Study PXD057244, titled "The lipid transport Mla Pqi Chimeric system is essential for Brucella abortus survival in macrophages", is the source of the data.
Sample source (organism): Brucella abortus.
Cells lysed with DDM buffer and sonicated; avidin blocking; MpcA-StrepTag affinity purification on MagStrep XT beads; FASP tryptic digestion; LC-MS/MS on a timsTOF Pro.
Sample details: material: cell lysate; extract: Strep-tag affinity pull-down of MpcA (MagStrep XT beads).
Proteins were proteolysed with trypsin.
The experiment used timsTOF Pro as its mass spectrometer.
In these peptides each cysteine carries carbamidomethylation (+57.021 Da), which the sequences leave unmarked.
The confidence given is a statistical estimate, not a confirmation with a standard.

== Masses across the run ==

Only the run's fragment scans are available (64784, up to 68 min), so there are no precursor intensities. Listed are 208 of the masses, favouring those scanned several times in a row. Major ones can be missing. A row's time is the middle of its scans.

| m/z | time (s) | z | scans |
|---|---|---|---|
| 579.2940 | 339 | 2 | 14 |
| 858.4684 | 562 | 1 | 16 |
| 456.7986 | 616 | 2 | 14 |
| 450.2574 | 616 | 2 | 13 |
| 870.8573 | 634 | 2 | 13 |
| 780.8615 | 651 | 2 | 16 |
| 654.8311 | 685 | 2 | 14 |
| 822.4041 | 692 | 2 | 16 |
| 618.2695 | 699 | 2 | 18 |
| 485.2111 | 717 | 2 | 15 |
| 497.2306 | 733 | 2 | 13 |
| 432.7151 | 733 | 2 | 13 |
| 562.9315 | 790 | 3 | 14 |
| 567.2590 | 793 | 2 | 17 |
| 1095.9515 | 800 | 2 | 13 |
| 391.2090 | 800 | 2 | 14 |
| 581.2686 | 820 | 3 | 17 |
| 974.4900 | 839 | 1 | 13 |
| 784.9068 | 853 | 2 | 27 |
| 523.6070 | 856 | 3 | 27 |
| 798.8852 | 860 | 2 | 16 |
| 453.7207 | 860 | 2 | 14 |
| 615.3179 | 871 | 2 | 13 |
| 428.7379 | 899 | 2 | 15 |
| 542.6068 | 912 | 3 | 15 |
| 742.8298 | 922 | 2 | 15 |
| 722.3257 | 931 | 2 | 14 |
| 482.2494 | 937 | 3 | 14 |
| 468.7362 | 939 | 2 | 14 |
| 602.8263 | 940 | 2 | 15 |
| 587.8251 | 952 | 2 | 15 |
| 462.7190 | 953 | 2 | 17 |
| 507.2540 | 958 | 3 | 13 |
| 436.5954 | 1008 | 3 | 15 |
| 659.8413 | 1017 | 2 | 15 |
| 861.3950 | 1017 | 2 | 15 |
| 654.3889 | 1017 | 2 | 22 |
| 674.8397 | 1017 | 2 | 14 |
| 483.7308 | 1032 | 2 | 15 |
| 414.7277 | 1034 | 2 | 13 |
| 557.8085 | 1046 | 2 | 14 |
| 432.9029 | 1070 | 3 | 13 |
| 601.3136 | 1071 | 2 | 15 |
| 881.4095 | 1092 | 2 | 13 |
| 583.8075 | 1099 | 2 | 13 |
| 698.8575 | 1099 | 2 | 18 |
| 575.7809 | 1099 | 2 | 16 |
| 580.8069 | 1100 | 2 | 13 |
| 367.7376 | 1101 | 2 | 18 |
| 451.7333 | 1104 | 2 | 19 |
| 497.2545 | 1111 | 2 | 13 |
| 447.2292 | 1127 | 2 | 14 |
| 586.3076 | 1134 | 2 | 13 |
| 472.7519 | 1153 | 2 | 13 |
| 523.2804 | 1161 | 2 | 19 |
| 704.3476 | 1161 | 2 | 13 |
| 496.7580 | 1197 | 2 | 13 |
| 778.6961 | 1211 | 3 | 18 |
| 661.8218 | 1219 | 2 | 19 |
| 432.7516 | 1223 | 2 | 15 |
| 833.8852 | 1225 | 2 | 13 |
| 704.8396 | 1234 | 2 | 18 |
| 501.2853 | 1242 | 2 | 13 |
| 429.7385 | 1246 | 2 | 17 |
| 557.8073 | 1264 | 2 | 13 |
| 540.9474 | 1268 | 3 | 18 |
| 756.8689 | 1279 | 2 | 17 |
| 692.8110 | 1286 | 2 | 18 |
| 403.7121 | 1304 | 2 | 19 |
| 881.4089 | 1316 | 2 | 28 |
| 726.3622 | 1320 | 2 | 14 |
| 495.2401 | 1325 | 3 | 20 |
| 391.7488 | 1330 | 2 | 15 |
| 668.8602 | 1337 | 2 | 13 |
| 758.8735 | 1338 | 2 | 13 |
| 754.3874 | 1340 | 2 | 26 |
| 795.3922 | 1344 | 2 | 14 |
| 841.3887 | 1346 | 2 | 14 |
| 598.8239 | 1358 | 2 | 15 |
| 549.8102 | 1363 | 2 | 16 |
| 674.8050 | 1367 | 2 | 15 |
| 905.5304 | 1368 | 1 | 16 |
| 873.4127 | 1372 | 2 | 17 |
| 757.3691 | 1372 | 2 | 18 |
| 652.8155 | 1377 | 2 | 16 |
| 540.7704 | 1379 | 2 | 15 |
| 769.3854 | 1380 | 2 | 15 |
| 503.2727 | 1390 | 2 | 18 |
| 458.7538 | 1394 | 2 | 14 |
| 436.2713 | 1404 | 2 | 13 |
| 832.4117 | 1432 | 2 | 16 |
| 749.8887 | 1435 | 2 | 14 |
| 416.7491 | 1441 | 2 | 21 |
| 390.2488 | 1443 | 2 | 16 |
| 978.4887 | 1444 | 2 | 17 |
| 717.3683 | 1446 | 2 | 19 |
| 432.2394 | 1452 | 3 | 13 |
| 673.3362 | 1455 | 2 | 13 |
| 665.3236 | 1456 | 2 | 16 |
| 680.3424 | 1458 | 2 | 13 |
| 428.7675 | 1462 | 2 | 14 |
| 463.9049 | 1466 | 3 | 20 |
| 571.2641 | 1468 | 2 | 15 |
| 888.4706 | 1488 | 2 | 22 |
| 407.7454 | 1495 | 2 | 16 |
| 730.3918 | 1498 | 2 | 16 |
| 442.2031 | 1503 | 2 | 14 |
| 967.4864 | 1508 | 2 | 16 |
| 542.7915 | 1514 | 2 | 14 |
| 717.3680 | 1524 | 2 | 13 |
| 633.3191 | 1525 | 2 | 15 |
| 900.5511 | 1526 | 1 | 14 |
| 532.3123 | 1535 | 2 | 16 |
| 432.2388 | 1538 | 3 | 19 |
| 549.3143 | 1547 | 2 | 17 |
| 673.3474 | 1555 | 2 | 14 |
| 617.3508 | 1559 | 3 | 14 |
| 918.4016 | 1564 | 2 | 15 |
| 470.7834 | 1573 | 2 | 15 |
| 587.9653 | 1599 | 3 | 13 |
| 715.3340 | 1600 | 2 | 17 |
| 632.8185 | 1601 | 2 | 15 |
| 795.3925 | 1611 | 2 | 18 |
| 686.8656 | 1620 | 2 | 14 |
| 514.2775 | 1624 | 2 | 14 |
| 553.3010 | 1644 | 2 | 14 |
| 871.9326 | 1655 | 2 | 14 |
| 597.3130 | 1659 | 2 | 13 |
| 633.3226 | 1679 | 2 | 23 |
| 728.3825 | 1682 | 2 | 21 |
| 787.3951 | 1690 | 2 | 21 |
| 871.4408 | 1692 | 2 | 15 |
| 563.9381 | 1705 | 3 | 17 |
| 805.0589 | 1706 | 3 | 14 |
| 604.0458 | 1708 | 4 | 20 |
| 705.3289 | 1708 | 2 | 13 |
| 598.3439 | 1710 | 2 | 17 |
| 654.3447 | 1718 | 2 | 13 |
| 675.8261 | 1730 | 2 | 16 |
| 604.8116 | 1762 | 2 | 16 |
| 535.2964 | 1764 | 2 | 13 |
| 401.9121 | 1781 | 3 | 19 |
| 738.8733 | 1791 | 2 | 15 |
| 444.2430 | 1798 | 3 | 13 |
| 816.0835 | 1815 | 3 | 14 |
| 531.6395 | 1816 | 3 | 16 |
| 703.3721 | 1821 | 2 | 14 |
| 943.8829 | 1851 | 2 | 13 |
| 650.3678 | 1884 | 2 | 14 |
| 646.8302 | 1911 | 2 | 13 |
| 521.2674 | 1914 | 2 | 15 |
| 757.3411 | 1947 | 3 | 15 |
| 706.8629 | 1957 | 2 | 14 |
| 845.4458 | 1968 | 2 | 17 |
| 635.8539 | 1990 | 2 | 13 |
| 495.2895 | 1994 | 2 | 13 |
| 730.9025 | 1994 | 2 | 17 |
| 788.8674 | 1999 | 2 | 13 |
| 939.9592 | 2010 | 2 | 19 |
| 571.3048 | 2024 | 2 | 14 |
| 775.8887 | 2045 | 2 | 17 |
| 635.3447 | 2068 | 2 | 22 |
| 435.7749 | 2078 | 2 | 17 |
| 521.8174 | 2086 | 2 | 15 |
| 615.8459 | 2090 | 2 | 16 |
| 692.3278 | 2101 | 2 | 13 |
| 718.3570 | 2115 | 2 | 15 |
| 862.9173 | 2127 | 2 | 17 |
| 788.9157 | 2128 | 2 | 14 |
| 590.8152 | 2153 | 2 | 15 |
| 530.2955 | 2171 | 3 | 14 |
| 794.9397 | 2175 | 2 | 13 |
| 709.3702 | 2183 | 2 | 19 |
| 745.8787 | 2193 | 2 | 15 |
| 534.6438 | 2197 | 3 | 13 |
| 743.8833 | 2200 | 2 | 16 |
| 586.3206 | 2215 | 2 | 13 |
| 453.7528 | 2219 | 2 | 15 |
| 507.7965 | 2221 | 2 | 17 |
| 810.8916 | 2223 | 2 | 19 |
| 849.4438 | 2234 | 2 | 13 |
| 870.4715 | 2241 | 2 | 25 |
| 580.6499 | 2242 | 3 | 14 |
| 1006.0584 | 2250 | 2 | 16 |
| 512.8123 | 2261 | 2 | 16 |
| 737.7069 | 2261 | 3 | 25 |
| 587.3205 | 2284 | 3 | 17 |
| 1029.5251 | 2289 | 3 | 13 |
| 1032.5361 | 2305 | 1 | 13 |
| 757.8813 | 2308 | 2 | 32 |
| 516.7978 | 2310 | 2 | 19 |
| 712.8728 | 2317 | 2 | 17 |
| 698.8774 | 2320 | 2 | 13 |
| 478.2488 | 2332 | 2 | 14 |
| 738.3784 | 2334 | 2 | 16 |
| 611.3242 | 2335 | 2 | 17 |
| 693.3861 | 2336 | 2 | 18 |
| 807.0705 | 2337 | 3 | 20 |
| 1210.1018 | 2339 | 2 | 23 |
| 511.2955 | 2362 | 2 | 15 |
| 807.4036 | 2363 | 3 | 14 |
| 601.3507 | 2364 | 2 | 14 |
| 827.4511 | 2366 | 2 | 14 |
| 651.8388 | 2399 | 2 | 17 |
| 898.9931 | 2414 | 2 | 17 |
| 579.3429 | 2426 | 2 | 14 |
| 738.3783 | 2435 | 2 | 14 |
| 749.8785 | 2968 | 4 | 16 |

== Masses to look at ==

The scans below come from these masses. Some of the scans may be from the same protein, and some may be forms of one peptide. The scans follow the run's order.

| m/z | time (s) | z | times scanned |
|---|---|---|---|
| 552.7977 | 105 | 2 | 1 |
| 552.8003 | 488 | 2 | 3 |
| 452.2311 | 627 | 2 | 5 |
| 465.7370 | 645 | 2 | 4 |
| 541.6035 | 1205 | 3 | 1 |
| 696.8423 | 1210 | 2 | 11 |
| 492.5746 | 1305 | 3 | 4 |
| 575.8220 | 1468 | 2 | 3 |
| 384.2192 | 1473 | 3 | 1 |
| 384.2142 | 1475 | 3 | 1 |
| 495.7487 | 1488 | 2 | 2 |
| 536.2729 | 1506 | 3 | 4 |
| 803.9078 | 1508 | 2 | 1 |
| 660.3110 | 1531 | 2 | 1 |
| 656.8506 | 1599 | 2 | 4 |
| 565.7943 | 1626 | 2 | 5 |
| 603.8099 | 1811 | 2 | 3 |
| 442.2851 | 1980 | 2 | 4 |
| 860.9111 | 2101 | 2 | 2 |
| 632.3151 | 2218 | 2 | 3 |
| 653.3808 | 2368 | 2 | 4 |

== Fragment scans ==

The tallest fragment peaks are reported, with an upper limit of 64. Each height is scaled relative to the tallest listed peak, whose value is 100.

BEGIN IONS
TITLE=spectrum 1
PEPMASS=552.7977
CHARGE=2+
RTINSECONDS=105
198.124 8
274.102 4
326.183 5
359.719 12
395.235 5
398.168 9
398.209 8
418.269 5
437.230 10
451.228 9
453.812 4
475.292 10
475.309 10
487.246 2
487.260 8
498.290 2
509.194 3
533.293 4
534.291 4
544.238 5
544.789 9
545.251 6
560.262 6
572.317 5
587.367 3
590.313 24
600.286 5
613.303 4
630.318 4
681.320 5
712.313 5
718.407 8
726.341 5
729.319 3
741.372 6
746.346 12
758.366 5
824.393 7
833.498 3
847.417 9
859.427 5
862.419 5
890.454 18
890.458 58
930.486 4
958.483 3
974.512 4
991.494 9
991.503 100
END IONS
Hits: {"ITGDKN(deam)GATVK": "99%"}
From: 3-methylmercaptopropionyl-CoA dehydrogenase (BruAb1_0435, Q57EV3)
Labelled peaks:
  274.102 int TGD
  418.269 y4
  475.292 y5
  487.246 y10-H2O++
  590.313 y6
  630.318 b6
  718.407 y7
  758.366 b8
  859.427 b9
  890.458 y9
  930.486 a10
  958.483 b10
  991.503 y10

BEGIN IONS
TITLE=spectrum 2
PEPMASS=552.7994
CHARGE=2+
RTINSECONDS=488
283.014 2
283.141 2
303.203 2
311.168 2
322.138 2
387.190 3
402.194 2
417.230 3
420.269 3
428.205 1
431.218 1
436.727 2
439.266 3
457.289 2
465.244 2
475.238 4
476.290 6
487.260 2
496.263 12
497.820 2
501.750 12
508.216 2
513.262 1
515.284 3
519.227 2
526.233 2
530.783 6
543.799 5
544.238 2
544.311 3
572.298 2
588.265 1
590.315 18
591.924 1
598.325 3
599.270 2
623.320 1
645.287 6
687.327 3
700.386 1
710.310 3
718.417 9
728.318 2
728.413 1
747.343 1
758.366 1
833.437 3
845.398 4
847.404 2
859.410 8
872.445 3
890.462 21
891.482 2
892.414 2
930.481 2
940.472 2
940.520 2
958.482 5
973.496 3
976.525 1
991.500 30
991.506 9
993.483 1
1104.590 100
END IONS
The same precursor as scan 1, but 6 min later. Shared peaks include that scan's b8, b9, b10, y6, y7, y9 and y10.
Hits: {"ITGDKN(deam)GATVK": "95%"}
From: 3-methylmercaptopropionyl-CoA dehydrogenase (BruAb1_0435, Q57EV3)
Labelled peaks:
  387.190 b4
  417.230 y8++
  436.727 y9-H2O++
  487.260 y10-H2O++
  496.263 y10++
  515.284 b5
  543.799 prec-H2O++
  572.298 y6-H2O
  590.315 y6
  687.327 b7
  700.386 y7-H2O
  718.417 y7
  758.366 b8
  833.437 y8
  859.410 b9
  872.445 y9-H2O
  890.462 y9
  940.472 b10-H2O
  958.482 b10
  973.496 y10-H2O
  991.506 y10
  1104.590 prec

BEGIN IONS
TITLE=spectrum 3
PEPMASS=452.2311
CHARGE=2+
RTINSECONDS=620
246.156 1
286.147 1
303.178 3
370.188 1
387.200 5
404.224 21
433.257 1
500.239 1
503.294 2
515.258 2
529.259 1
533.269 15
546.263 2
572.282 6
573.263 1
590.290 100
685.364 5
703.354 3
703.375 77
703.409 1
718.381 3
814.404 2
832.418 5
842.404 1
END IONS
Hits: {"AELGETGAR": "99%"}
From: 3-methylmercaptopropionyl-CoA dehydrogenase (BruAb1_0435, Q57EV3)
Labelled peaks:
  246.156 y2
  303.178 y3
  387.200 y4-NH3
  404.224 y4
  500.239 b5
  515.258 y5-H2O
  533.269 y5
  572.282 y6-H2O
  573.263 y6-NH3
  590.290 y6
  685.364 y7-H2O
  703.375 y7
  814.404 y8-H2O
  832.418 y8

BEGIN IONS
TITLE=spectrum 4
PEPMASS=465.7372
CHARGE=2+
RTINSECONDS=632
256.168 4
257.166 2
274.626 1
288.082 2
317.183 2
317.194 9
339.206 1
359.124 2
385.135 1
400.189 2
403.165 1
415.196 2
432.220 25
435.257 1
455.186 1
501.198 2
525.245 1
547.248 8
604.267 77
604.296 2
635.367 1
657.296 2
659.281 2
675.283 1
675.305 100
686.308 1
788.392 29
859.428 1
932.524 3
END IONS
Hits: {"AALAGDDAAR": "99%"}
From: 3-methylmercaptopropionyl-CoA dehydrogenase (BruAb1_0435, Q57EV3)
Labelled peaks:
  256.168 b3
  288.082 int GDD
  317.194 y3
  415.196 y4-NH3
  432.220 y4
  547.248 y5
  604.267 y6
  657.296 y7-H2O
  675.305 y7
  788.392 y8
  859.428 y9

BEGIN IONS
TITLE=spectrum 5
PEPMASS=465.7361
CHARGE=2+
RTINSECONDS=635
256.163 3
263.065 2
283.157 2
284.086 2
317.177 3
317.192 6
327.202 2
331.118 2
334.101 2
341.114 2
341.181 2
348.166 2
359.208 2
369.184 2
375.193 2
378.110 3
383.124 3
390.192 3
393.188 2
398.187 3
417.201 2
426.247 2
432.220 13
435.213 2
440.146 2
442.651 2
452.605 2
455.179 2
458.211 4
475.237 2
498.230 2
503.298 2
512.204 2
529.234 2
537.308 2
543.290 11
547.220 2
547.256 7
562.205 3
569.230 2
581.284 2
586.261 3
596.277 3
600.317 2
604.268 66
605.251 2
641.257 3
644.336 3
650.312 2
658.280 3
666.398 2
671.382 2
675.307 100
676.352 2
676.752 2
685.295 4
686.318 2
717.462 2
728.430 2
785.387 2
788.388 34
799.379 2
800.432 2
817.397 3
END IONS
Same precursor as scan 4 and at about the same time. Recurring here: scan 4's b3, y3, y4, y6, y7 and y8.
Hits: {"AALAGDDAAR": "99%"}
From: 3-methylmercaptopropionyl-CoA dehydrogenase (BruAb1_0435, Q57EV3)
Labelled peaks:
  256.163 b3
  317.192 y3
  327.202 b4
  432.220 y4
  529.234 y5-H2O
  586.261 y6-H2O
  604.268 y6
  658.280 y7-NH3
  675.307 y7
  788.388 y8

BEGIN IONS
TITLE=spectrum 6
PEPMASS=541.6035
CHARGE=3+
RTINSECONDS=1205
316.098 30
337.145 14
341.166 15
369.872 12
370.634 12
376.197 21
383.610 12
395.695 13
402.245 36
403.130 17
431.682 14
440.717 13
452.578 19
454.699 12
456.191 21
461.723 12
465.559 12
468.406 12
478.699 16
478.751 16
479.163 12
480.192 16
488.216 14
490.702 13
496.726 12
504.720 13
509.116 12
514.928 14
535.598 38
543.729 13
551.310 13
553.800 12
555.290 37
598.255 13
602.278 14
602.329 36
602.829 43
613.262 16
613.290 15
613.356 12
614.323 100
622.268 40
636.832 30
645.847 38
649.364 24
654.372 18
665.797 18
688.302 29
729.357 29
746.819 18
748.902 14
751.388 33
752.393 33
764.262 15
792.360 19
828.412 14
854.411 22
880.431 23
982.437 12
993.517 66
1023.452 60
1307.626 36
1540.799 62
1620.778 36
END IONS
Hits: {"QGM(ox)SPIIEHPDVQR": "99%"}
From: 3-methylmercaptopropionyl-CoA dehydrogenase (BruAb1_0435, Q57EV3)
Labelled peaks:
  316.098 b3-NH3
  376.197 y6++
  402.245 y3
  403.130 b4-NH3
  440.717 y7++
  496.726 b9-NH3++
  535.598 prec-H2O+++
  553.800 y9++
  602.278 b11-H2O++
  602.329 y10++
  602.829 y10++ isotope
  613.262 b6-NH3
  614.323 y5
  636.832 y11-H2O++
  645.847 y11++
  751.388 y6
  854.411 b8-H2O
  880.431 y7
  993.517 y8

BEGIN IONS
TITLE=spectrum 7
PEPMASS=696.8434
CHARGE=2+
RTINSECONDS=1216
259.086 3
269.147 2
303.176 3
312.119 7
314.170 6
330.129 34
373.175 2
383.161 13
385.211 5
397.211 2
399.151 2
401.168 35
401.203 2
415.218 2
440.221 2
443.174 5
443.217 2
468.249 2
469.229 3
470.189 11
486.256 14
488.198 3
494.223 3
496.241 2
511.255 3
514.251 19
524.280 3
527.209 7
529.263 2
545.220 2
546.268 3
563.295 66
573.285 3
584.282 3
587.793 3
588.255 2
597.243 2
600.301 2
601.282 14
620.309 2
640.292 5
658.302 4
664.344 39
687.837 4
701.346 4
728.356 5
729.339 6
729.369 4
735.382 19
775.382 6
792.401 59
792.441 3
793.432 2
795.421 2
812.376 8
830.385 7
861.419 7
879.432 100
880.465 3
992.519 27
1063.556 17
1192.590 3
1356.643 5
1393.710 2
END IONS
Hits: {"AEEALSGATPYQR": "99%"}
From: 3-methylmercaptopropionyl-CoA dehydrogenase (BruAb1_0435, Q57EV3)
Labelled peaks:
  303.176 y2
  312.119 b3-H2O
  314.170 int EAL
  330.129 b3
  373.175 a4
  383.161 b4-H2O
  401.168 b4
  401.203 int EALS
  440.221 y8++
  443.217 int EEAL
  486.256 a5
  496.241 b5-H2O
  514.251 b5
  546.268 y4-NH3
  563.295 y4
  573.285 a6
  587.793 y11-H2O++
  601.282 b6
  640.292 b7-H2O
  658.302 b7
  664.344 y5
  687.837 prec-H2O++
  701.346 a8
  729.339 b8
  735.382 y6
  775.382 y7-NH3
  792.401 y7
  812.376 b9-H2O
  830.385 b9
  861.419 y8-H2O
  879.432 y8
  992.519 y9
  1063.556 y10
  1192.590 y11

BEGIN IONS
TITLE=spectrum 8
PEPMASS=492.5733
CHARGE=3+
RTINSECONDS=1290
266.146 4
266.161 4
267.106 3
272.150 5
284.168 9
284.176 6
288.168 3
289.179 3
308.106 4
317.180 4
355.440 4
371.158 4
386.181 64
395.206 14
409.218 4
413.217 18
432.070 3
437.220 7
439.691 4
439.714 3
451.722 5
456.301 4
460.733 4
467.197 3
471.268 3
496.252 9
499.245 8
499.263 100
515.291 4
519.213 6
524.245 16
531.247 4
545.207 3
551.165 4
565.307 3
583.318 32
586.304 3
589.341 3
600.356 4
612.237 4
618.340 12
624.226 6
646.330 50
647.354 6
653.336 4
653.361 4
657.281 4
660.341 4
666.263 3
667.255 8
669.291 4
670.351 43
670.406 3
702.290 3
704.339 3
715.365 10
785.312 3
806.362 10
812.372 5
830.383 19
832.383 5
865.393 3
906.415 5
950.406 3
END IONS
Hits: {"RNDLFCSGLEHK": "99%"}
From: 3-methylmercaptopropionyl-CoA dehydrogenase (BruAb1_0435, Q57EV3)
Labelled peaks:
  266.161 y2-H2O
  284.168 y2
  308.106 int FC
  386.181 b3
  395.206 y3-H2O
  413.217 y3
  467.197 b8-NH3++
  471.268 a4
  499.263 b4
  565.307 y5-H2O
  583.318 y5
  618.340 a5
  646.330 b5
  670.351 y6
  806.362 b6
  812.372 y7-H2O
  830.383 y7
  950.406 b8

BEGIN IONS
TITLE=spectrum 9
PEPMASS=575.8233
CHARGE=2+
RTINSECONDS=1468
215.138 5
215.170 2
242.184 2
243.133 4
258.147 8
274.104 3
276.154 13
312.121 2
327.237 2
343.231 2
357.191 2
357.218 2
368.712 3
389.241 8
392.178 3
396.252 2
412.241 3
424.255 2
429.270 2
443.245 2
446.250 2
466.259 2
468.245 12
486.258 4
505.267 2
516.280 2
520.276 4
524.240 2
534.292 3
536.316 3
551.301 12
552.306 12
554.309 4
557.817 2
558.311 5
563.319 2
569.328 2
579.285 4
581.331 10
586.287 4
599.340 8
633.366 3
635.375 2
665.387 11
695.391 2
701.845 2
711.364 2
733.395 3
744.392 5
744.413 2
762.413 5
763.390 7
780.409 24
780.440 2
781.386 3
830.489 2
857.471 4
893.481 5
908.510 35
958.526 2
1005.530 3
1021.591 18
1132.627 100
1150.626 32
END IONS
Hits: {"ELKDIYLEK": "99%"}
From: 3-methylmercaptopropionyl-CoA dehydrogenase (BruAb1_0435, Q57EV3)
Labelled peaks:
  215.138 a2
  242.184 int LK
  243.133 b2
  258.147 y2-H2O
  276.154 y2
  343.231 a3
  389.241 y3
  392.178 int DIY
  446.250 y7-NH3++
  468.245 b4-H2O
  486.258 b4
  505.267 int DIYL
  520.276 int KDIY
  534.292 y4-H2O
  552.306 y4
  581.331 b5-H2O
  599.340 b5
  665.387 y5
  744.392 b6-H2O
  762.413 b6
  763.390 y6-NH3
  780.409 y6
  857.471 b7-H2O
  908.510 y7
  1021.591 y8

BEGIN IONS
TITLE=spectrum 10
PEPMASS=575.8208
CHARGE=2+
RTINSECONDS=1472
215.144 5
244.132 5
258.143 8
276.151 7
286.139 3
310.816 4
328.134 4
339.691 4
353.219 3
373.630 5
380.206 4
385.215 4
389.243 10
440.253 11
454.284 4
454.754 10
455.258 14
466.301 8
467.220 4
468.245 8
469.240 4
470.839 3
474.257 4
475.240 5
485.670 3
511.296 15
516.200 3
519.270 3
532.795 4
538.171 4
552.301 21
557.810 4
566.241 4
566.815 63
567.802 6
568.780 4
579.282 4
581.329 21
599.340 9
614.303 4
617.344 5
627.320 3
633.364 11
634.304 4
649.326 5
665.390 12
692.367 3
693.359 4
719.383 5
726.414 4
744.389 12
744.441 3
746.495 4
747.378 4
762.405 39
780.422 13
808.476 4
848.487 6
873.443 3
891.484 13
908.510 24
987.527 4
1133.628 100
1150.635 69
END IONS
The same precursor as scan 9 and at about the same time. Shared peaks include that scan's b5, b6, y2, y3, y4, y5, y6 and y7.
Hits: {"ELKDIYLEK": "99%"}
From: 3-methylmercaptopropionyl-CoA dehydrogenase (BruAb1_0435, Q57EV3)
Labelled peaks:
  258.143 y2-H2O
  276.151 y2
  353.219 b3-H2O
  389.243 y3
  454.754 y7++
  468.245 b4-H2O
  511.296 y8++
  552.301 y4
  566.815 prec-H2O++
  581.329 b5-H2O
  599.340 b5
  665.390 y5
  744.389 b6-H2O
  762.405 b6
  780.422 y6
  891.484 y7-NH3
  908.510 y7
  1150.635 prec

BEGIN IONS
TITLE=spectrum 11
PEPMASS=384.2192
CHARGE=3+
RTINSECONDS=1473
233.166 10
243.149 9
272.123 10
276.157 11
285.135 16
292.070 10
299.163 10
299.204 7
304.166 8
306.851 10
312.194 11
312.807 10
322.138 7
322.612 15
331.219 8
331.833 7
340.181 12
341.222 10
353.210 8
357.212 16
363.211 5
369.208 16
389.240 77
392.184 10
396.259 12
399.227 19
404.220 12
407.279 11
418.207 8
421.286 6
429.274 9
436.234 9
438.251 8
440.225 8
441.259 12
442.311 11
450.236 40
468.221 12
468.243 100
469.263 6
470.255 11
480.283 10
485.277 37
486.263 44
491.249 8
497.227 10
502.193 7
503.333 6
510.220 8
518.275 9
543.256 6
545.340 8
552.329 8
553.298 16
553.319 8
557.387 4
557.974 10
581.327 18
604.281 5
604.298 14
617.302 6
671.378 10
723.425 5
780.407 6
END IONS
The same neutral mass as scan 9, at another charge and at about the same time. The peaks in common include scan 9's b4, y2, y3 and y6.
Hits: {"ELKDIYLEK": "80%", "anything else": "20%"}
From: 3-methylmercaptopropionyl-CoA dehydrogenase (BruAb1_0435, Q57EV3), if the peptide is right
Labelled peaks:
  276.157 y2
  389.240 y3
  392.184 int DIY
  438.251 b7++
  468.243 b4-H2O
  486.263 b4
  581.327 b5-H2O
  780.407 y6

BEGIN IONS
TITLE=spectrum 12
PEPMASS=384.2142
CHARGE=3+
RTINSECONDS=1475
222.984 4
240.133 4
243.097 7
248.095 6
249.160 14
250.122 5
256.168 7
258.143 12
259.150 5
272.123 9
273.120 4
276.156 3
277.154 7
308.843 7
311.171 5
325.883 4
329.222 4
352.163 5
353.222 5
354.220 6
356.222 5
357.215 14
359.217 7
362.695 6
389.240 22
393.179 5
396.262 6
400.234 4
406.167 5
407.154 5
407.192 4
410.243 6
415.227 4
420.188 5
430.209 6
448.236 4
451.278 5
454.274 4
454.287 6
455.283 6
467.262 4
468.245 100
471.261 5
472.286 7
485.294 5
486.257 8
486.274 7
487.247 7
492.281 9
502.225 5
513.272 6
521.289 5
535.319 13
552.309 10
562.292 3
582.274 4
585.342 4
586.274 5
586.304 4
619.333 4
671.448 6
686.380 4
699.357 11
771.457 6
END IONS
The same neutral mass as scan 10, at another charge and at about the same time. Recurring here: that scan's y2, y3 and y4.
Hits: {"ELKDIYLEK": "90%"}
From: 3-methylmercaptopropionyl-CoA dehydrogenase (BruAb1_0435, Q57EV3)
Labelled peaks:
  258.143 y2-H2O
  276.156 y2
  353.222 b3-H2O
  357.215 int LKD
  389.240 y3
  468.245 b4-H2O
  486.257 b4
  552.309 y4

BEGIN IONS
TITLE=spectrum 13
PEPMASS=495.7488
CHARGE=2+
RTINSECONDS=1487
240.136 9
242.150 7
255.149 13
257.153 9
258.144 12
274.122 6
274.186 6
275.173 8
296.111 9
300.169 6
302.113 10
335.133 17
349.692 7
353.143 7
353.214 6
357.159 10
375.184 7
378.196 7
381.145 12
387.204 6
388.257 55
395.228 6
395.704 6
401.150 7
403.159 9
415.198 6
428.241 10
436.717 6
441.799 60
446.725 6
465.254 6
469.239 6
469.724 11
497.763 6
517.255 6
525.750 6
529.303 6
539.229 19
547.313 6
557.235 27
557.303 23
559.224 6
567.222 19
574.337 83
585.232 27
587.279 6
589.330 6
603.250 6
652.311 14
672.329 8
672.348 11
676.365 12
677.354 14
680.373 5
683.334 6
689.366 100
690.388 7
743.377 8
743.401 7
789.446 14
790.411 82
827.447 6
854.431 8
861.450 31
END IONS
Hits: {"EATDWLQK": "99%"}
From: 3-methylmercaptopropionyl-CoA dehydrogenase (BruAb1_0435, Q57EV3)
Labelled peaks:
  242.150 int LQ
  258.144 y2-NH3
  274.122 int DW-CO
  275.173 y2
  300.169 int WL
  302.113 int DW
  388.257 y3
  403.159 int TDW
  415.198 int DWL
  574.337 y4
  585.232 b5-H2O
  603.250 b5
  689.366 y5
  790.411 y6
  861.450 y7

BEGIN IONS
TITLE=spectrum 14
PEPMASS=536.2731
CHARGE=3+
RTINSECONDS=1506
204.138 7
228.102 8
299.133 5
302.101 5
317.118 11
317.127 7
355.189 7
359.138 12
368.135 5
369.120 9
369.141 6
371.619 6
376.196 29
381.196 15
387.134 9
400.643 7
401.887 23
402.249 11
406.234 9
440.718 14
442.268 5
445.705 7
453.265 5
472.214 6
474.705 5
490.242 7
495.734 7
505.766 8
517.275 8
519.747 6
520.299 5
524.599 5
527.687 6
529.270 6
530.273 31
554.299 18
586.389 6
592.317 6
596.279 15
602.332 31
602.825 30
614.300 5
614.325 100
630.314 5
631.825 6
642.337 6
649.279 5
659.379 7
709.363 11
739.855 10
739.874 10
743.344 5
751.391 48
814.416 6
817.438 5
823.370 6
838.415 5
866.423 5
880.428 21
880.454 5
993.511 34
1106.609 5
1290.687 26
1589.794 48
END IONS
Compared with scan 6, this peptide measures about 15.99 Da lighter. Recurring here: scan 6's y3, y5, y6, y6++, y7, y7++, y8 and y10++.
Hits: {"QGMSPIIEHPDVQR": "99%"}
From: 3-methylmercaptopropionyl-CoA dehydrogenase (BruAb1_0435, Q57EV3)
Labelled peaks:
  317.127 b3
  376.196 y6++
  387.134 b4-NH3
  402.249 y3
  440.718 y7++
  517.275 y4
  530.273 prec-H2O+++
  596.279 b6-H2O
  602.332 y10++
  614.300 b6
  614.325 y5
  709.363 b7-H2O
  739.874 y13++
  751.391 y6
  838.415 b8-H2O
  880.428 y7
  993.511 y8
  1106.609 y9
  1290.687 y11

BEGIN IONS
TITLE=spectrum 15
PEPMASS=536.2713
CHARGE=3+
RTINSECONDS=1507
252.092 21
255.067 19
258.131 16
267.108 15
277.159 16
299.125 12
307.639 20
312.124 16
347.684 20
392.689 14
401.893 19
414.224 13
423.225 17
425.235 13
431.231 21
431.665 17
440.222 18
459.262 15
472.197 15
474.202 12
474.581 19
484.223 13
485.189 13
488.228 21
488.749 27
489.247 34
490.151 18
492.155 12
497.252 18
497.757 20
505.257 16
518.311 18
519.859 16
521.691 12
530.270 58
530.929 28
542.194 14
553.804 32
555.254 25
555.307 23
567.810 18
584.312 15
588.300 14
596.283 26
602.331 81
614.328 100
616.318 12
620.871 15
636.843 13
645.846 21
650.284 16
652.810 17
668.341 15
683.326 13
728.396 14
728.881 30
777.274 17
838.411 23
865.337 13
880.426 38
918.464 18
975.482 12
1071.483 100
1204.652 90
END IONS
Same precursor as scan 14 and at about the same time. The peaks in common include scan 14's y5, y7 and y10++.
Hits: {"QGMSPIIEHPDVQR": "90%"}
From: 3-methylmercaptopropionyl-CoA dehydrogenase (BruAb1_0435, Q57EV3)
Labelled peaks:
  474.581 y12+++
  488.749 y8-NH3++
  497.252 b9++
  497.757 b9++ isotope
  530.270 prec-H2O+++
  553.804 y9++
  596.283 b6-H2O
  602.331 y10++
  614.328 y5
  636.843 y11-H2O++
  645.846 y11++
  838.411 b8-H2O
  880.426 y7
  975.482 b9-H2O

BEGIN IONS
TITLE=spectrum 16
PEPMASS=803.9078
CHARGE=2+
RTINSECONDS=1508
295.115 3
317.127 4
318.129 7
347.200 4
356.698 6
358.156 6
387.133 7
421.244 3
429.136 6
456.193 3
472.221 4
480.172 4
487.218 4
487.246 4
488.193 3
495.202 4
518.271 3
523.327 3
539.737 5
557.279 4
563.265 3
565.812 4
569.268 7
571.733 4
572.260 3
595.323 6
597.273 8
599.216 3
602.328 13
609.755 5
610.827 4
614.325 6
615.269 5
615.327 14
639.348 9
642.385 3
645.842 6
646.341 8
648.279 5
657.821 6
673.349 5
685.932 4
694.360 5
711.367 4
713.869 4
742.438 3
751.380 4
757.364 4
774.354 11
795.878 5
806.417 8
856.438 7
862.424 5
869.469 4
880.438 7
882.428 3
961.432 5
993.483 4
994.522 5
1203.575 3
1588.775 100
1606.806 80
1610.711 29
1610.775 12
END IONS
Same neutral mass as scan 14, at another charge and at about the same time. Recurring here: scan 14's b3, y5, y6, y7 and y10++.
Hits: {"QGMSPIIEHPDVQR": "90%"}
From: 3-methylmercaptopropionyl-CoA dehydrogenase (BruAb1_0435, Q57EV3)
Labelled peaks:
  317.127 b3
  387.133 b4-NH3
  597.273 b6-NH3
  602.328 y10++
  614.325 y5
  645.842 y11++
  646.341 y11++ isotope
  711.367 y12++
  751.380 y6
  856.438 b8
  862.424 y7-H2O
  880.438 y7
  993.483 b9
  1606.806 prec

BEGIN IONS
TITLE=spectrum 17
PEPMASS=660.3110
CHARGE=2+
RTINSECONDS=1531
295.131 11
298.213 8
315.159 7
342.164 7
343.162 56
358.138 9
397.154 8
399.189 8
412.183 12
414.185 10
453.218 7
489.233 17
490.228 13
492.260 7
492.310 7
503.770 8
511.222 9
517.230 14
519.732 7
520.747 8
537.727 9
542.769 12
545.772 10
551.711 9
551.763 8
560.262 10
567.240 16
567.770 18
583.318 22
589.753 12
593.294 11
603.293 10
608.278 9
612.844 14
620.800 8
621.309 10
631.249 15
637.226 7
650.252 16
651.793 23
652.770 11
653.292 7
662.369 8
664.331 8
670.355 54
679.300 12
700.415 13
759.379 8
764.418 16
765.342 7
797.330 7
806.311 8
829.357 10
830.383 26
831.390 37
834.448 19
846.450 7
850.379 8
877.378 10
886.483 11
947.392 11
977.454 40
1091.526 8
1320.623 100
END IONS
Against scan 8, the neutral mass is about 156.09 Da lighter. The peaks in common include that scan's y5, y6 and y7. Moved by the same mass: that scan's b5 to 490.228 (b4 here).
Hits: {"NDLFCSGLEHK": "99%"}
From: 3-methylmercaptopropionyl-CoA dehydrogenase (BruAb1_0435, Q57EV3)
Labelled peaks:
  343.162 b3
  489.233 y8++
  490.228 b4
  545.772 y9++
  583.318 y5
  603.293 y10++
  650.252 b5
  651.793 prec-NH3++
  670.355 y6
  830.383 y7
  977.454 y8

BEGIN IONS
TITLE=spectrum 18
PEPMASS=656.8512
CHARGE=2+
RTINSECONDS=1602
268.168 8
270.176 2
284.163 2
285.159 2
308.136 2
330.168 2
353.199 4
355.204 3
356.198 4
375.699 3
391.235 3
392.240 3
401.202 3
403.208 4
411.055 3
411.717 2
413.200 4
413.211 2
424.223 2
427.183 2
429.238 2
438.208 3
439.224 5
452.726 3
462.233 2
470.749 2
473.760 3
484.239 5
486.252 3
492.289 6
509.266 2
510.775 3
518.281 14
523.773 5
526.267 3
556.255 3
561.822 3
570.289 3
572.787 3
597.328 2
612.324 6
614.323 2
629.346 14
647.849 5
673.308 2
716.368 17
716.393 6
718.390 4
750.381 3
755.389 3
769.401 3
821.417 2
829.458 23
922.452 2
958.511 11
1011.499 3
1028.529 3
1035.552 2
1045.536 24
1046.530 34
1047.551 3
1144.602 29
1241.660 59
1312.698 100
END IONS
Hits: {"APVSEISHTLMK": "99%"}
From: 3-methylmercaptopropionyl-CoA dehydrogenase (BruAb1_0435, Q57EV3)
Labelled peaks:
  268.168 b3
  284.163 int PVS
  330.168 int SEI
  355.204 b4
  391.235 y3
  429.238 int VSEI
  452.726 b9-H2O++
  470.749 y8-H2O++
  484.239 b5
  492.289 y4
  509.266 b10-H2O++
  518.281 b10++
  597.328 b6
  612.324 y5-NH3
  629.346 y5
  647.849 prec-H2O++
  716.368 y6
  821.417 b8
  829.458 y7
  922.452 b9
  958.511 y8
  1028.529 y9-NH3
  1035.552 b10
  1045.536 y9
  1144.602 y10
  1241.660 y11
  1312.698 prec

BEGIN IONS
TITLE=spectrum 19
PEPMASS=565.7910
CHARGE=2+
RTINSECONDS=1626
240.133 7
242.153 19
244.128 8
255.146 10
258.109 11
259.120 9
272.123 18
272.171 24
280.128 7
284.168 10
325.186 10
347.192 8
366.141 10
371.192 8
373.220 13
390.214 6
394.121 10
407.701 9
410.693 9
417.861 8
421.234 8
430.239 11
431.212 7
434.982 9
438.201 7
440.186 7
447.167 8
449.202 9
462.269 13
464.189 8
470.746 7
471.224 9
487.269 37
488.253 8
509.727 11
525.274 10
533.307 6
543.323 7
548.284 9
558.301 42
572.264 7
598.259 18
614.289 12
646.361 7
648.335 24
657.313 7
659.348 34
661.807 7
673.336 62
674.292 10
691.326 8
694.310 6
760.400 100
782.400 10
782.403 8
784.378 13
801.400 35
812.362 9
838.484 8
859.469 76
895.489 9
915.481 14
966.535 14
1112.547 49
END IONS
Hits: {"DGVVTTAPGWK": "90%"}
From: 3-methylmercaptopropionyl-CoA dehydrogenase (BruAb1_0435, Q57EV3)
Labelled peaks:
  244.128 a3
  272.123 b3
  371.192 b4
  390.214 y3
  421.234 y8-H2O++
  430.239 y8++
  487.269 y4
  558.301 y5
  659.348 y6
  760.400 y7
  859.469 y8

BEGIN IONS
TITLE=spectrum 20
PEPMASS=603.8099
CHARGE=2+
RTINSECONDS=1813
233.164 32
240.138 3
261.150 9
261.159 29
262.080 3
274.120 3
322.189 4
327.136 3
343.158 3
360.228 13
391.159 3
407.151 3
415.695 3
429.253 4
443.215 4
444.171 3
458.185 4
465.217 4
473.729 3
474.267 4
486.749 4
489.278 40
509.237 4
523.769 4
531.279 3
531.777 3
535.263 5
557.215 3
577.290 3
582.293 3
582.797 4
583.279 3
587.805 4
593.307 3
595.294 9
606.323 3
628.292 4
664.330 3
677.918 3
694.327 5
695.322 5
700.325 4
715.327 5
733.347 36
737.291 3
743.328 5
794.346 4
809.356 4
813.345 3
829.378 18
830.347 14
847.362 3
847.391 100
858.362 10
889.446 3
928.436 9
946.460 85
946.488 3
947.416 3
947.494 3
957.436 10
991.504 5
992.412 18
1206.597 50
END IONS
Hits: {"FLVNEDGSLGR": "90%"}
From: 3-methylmercaptopropionyl-CoA dehydrogenase (BruAb1_0435, Q57EV3)
Labelled peaks:
  233.164 a2
  261.159 b2
  343.158 int VNE
  360.228 b3
  458.185 int VNED
  465.217 y9-NH3++
  473.729 y9++
  474.267 b4
  489.278 y5
  595.294 prec-NH3++
  700.325 b6-H2O
  733.347 y7
  829.378 y8-H2O
  847.391 y8
  946.460 y9

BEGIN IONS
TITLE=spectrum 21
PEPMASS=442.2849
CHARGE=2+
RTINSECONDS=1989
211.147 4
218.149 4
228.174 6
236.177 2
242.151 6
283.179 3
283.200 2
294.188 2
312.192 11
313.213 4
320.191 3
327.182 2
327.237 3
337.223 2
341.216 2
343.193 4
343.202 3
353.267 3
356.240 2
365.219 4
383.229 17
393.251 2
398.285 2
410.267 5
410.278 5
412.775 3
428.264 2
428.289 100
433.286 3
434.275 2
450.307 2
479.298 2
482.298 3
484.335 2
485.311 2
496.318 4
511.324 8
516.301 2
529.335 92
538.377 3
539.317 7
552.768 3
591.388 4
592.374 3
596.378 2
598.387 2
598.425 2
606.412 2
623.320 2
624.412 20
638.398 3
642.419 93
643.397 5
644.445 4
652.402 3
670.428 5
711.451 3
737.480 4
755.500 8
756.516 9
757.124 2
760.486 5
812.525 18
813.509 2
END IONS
Hits: {"AGLLTPLAK": "99%"}
From: 3-methylmercaptopropionyl-CoA dehydrogenase (BruAb1_0435, Q57EV3)
Labelled peaks:
  218.149 y2
  242.151 b3
  312.192 int LTP
  337.223 b4-H2O
  383.229 int TPLA
  410.278 y4-H2O
  428.289 y4
  433.286 prec-H2O++
  511.324 y5-H2O
  529.335 y5
  624.412 y6-H2O
  642.419 y6
  737.480 y7-H2O
  755.500 y7
  812.525 y8

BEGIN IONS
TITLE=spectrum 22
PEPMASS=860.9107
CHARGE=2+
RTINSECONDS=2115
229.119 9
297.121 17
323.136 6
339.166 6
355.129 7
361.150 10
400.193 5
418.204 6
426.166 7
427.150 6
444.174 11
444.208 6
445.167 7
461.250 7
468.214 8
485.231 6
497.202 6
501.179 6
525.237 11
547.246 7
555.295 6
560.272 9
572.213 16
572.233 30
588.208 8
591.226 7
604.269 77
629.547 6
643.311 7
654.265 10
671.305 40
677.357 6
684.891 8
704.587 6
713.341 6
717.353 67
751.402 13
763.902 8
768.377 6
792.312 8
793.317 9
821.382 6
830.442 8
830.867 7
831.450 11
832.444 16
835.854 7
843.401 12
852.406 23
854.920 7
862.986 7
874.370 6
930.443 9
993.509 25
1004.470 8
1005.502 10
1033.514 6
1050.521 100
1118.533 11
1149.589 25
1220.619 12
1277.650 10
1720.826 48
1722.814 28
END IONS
Hits: {"GEEQGAVGYLIGEENR": "99%"}
From: 3-methylmercaptopropionyl-CoA dehydrogenase (BruAb1_0435, Q57EV3)
Labelled peaks:
  400.193 y3-H2O
  418.204 y3
  426.166 b4-H2O
  427.150 b4-NH3
  444.174 b4
  547.246 y4
  572.233 b6
  604.269 y5
  654.265 b7-NH3
  671.305 b7
  717.353 y6
  830.442 y7
  852.406 prec-NH3++
  874.370 b9-NH3
  993.509 y8
  1004.470 b10
  1050.521 y9
  1149.589 y10
  1220.619 y11
  1277.650 y12
  1720.826 prec

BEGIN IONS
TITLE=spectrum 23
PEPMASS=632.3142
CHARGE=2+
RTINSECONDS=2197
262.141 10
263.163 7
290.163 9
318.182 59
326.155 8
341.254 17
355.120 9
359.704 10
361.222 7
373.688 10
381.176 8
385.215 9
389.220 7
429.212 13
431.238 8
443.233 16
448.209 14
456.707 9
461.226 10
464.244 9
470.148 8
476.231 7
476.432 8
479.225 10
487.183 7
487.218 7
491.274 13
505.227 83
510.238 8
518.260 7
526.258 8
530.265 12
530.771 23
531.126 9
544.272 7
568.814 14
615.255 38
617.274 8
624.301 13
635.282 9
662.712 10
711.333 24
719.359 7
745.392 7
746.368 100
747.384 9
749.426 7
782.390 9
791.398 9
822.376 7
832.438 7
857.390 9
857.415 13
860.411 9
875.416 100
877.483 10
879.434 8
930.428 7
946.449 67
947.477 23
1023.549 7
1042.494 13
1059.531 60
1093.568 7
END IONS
Hits: {"GFLAELQGDADK": "99%"}
From: 3-methylmercaptopropionyl-CoA dehydrogenase (BruAb1_0435, Q57EV3)
Labelled peaks:
  262.141 y2
  318.182 b3
  361.222 a4
  373.688 y7++
  389.220 b4
  429.212 y8-H2O++
  448.209 y4
  487.218 y5-H2O
  505.227 y5
  518.260 b5
  530.265 y10++
  746.368 y7
  857.390 y8-H2O
  875.416 y8
  946.449 y9
  1042.494 y10-NH3
  1059.531 y10

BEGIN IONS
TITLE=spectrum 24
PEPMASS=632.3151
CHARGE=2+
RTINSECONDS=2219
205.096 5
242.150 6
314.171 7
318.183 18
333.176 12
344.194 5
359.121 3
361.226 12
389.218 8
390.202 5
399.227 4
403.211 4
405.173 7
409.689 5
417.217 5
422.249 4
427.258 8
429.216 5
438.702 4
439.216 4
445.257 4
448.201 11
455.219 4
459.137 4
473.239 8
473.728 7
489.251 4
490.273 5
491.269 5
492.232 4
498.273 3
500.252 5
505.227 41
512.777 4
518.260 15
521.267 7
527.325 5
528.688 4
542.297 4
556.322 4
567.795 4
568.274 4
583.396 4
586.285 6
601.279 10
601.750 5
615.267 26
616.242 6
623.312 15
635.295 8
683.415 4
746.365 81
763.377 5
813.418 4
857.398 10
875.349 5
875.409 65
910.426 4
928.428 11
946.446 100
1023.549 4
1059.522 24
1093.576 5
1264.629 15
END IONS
Same precursor as scan 23 and at about the same time. Shared peaks include that scan's b4, b5, y4, y5, y7, y8, y9 and y10.
Hits: {"GFLAELQGDADK": "99%"}
From: 3-methylmercaptopropionyl-CoA dehydrogenase (BruAb1_0435, Q57EV3)
Labelled peaks:
  205.096 b2
  242.150 int LQ
  314.171 int LAE
  318.183 b3
  333.176 y3
  359.121 int GDAD
  389.218 b4
  427.258 int LAEL
  448.201 y4
  473.728 y9++
  500.252 b5-H2O
  505.227 y5
  518.260 b5
  521.267 y10-H2O++
  615.267 y6-H2O
  623.312 prec-H2O++
  746.365 y7
  857.398 y8-H2O
  875.409 y8
  928.428 y9-H2O
  946.446 y9
  1059.522 y10

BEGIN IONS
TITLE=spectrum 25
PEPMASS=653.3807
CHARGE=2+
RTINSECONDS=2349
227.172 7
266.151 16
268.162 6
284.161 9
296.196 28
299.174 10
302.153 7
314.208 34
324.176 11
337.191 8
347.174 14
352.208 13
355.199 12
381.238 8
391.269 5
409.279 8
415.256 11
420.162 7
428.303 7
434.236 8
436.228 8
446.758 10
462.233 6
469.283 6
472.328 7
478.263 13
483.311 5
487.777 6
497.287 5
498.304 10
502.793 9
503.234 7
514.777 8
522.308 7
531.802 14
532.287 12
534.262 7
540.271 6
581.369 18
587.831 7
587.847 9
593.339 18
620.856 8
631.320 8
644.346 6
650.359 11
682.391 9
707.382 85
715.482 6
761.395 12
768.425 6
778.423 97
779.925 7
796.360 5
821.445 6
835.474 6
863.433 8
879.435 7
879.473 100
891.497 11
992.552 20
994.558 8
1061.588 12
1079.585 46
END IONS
Hits: {"LLSLTAGGAYLAR": "99%"}
From: 3-methylmercaptopropionyl-CoA dehydrogenase (BruAb1_0435, Q57EV3)
Labelled peaks:
  227.172 b2
  296.196 b3-H2O
  314.208 b3
  409.279 b4-H2O
  415.256 int LSLT
  487.777 y10-H2O++
  522.308 y4
  581.369 b6-H2O
  587.831 y12-H2O++
  593.339 y5
  650.359 y6
  707.382 y7
  761.395 y8-NH3
  778.423 y8
  879.473 y9
  992.552 y10
  1061.588 y11-H2O
  1079.585 y11

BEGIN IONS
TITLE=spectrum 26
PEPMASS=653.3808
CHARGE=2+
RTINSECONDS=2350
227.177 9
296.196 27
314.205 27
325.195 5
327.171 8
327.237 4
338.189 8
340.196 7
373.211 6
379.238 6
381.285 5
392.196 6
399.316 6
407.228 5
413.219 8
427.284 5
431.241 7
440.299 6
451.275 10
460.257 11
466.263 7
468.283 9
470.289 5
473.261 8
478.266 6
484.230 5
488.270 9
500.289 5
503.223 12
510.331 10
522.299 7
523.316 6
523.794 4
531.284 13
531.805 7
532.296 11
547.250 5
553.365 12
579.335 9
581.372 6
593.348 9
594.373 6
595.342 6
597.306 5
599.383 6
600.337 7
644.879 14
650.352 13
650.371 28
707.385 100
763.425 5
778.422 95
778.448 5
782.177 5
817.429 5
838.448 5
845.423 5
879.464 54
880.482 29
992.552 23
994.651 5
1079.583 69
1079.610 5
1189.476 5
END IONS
Same precursor as scan 25 and at about the same time. The peaks in common include that scan's y4, y5, y6, y7, y8, y9, y10 and y11.
Hits: {"LLSLTAGGAYLAR": "99%"}
From: 3-methylmercaptopropionyl-CoA dehydrogenase (BruAb1_0435, Q57EV3)
Labelled peaks:
  227.177 b2
  296.196 b3-H2O
  314.205 b3
  373.211 int SLTA
  427.284 b4
  488.270 y10-NH3++
  510.331 b5-H2O
  522.299 y4
  531.284 y11-H2O++
  581.372 b6-H2O
  593.348 y5
  599.383 b6
  644.879 prec-NH3++
  650.371 y6
  707.385 y7
  778.422 y8
  879.464 y9
  992.552 y10
  1079.583 y11

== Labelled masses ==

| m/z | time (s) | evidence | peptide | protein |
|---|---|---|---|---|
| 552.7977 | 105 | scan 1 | ITGDKN(deam)GATVK | 3-methylmercaptopropionyl-CoA dehydrogenase (Q57EV3) |
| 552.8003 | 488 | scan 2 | ITGDKN(deam)GATVK | 3-methylmercaptopropionyl-CoA dehydrogenase (Q57EV3) |
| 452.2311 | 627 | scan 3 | AELGETGAR | 3-methylmercaptopropionyl-CoA dehydrogenase (Q57EV3) |
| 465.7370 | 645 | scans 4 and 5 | AALAGDDAAR | 3-methylmercaptopropionyl-CoA dehydrogenase (Q57EV3) |
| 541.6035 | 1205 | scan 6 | QGM(ox)SPIIEHPDVQR | 3-methylmercaptopropionyl-CoA dehydrogenase (Q57EV3) |
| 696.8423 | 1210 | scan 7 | AEEALSGATPYQR | 3-methylmercaptopropionyl-CoA dehydrogenase (Q57EV3) |
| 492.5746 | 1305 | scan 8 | RNDLFCSGLEHK | 3-methylmercaptopropionyl-CoA dehydrogenase (Q57EV3) |
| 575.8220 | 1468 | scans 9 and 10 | ELKDIYLEK | 3-methylmercaptopropionyl-CoA dehydrogenase (Q57EV3) |
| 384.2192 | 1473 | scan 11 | ELKDIYLEK (uncertain) | 3-methylmercaptopropionyl-CoA dehydrogenase (Q57EV3), if the peptide is right |
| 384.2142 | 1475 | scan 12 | ELKDIYLEK | 3-methylmercaptopropionyl-CoA dehydrogenase (Q57EV3) |
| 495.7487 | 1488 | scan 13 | EATDWLQK | 3-methylmercaptopropionyl-CoA dehydrogenase (Q57EV3) |
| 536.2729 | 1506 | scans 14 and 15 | QGMSPIIEHPDVQR | 3-methylmercaptopropionyl-CoA dehydrogenase (Q57EV3) |
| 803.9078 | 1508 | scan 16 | QGMSPIIEHPDVQR | 3-methylmercaptopropionyl-CoA dehydrogenase (Q57EV3) |
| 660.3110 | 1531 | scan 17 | NDLFCSGLEHK | 3-methylmercaptopropionyl-CoA dehydrogenase (Q57EV3) |
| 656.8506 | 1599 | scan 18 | APVSEISHTLMK | 3-methylmercaptopropionyl-CoA dehydrogenase (Q57EV3) |
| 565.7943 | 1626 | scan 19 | DGVVTTAPGWK | 3-methylmercaptopropionyl-CoA dehydrogenase (Q57EV3) |
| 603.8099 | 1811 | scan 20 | FLVNEDGSLGR | 3-methylmercaptopropionyl-CoA dehydrogenase (Q57EV3) |
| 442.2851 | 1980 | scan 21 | AGLLTPLAK | 3-methylmercaptopropionyl-CoA dehydrogenase (Q57EV3) |
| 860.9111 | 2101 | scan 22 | GEEQGAVGYLIGEENR | 3-methylmercaptopropionyl-CoA dehydrogenase (Q57EV3) |
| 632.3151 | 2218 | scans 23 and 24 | GFLAELQGDADK | 3-methylmercaptopropionyl-CoA dehydrogenase (Q57EV3) |
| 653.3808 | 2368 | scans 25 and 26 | LLSLTAGGAYLAR | 3-methylmercaptopropionyl-CoA dehydrogenase (Q57EV3) |

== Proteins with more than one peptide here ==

- Scans 1, 2, 3, 4, 5, 6, 7, 8, 9, 10, 12, 13, 14, 15, 16, 17, 18, 19, 20, 21, 22, 23, 24, 25 and 26: 16 peptides of 3-methylmercaptopropionyl-CoA dehydrogenase (BruAb1_0435, Q57EV3). These scans cover residues 4-15, 56-77, 142-150, 232-254, 274-289, 339-352, 393-401, 469-480, 487-495, 505-512 and 519-554 of its 592 residues. Scan 11 may belong here too.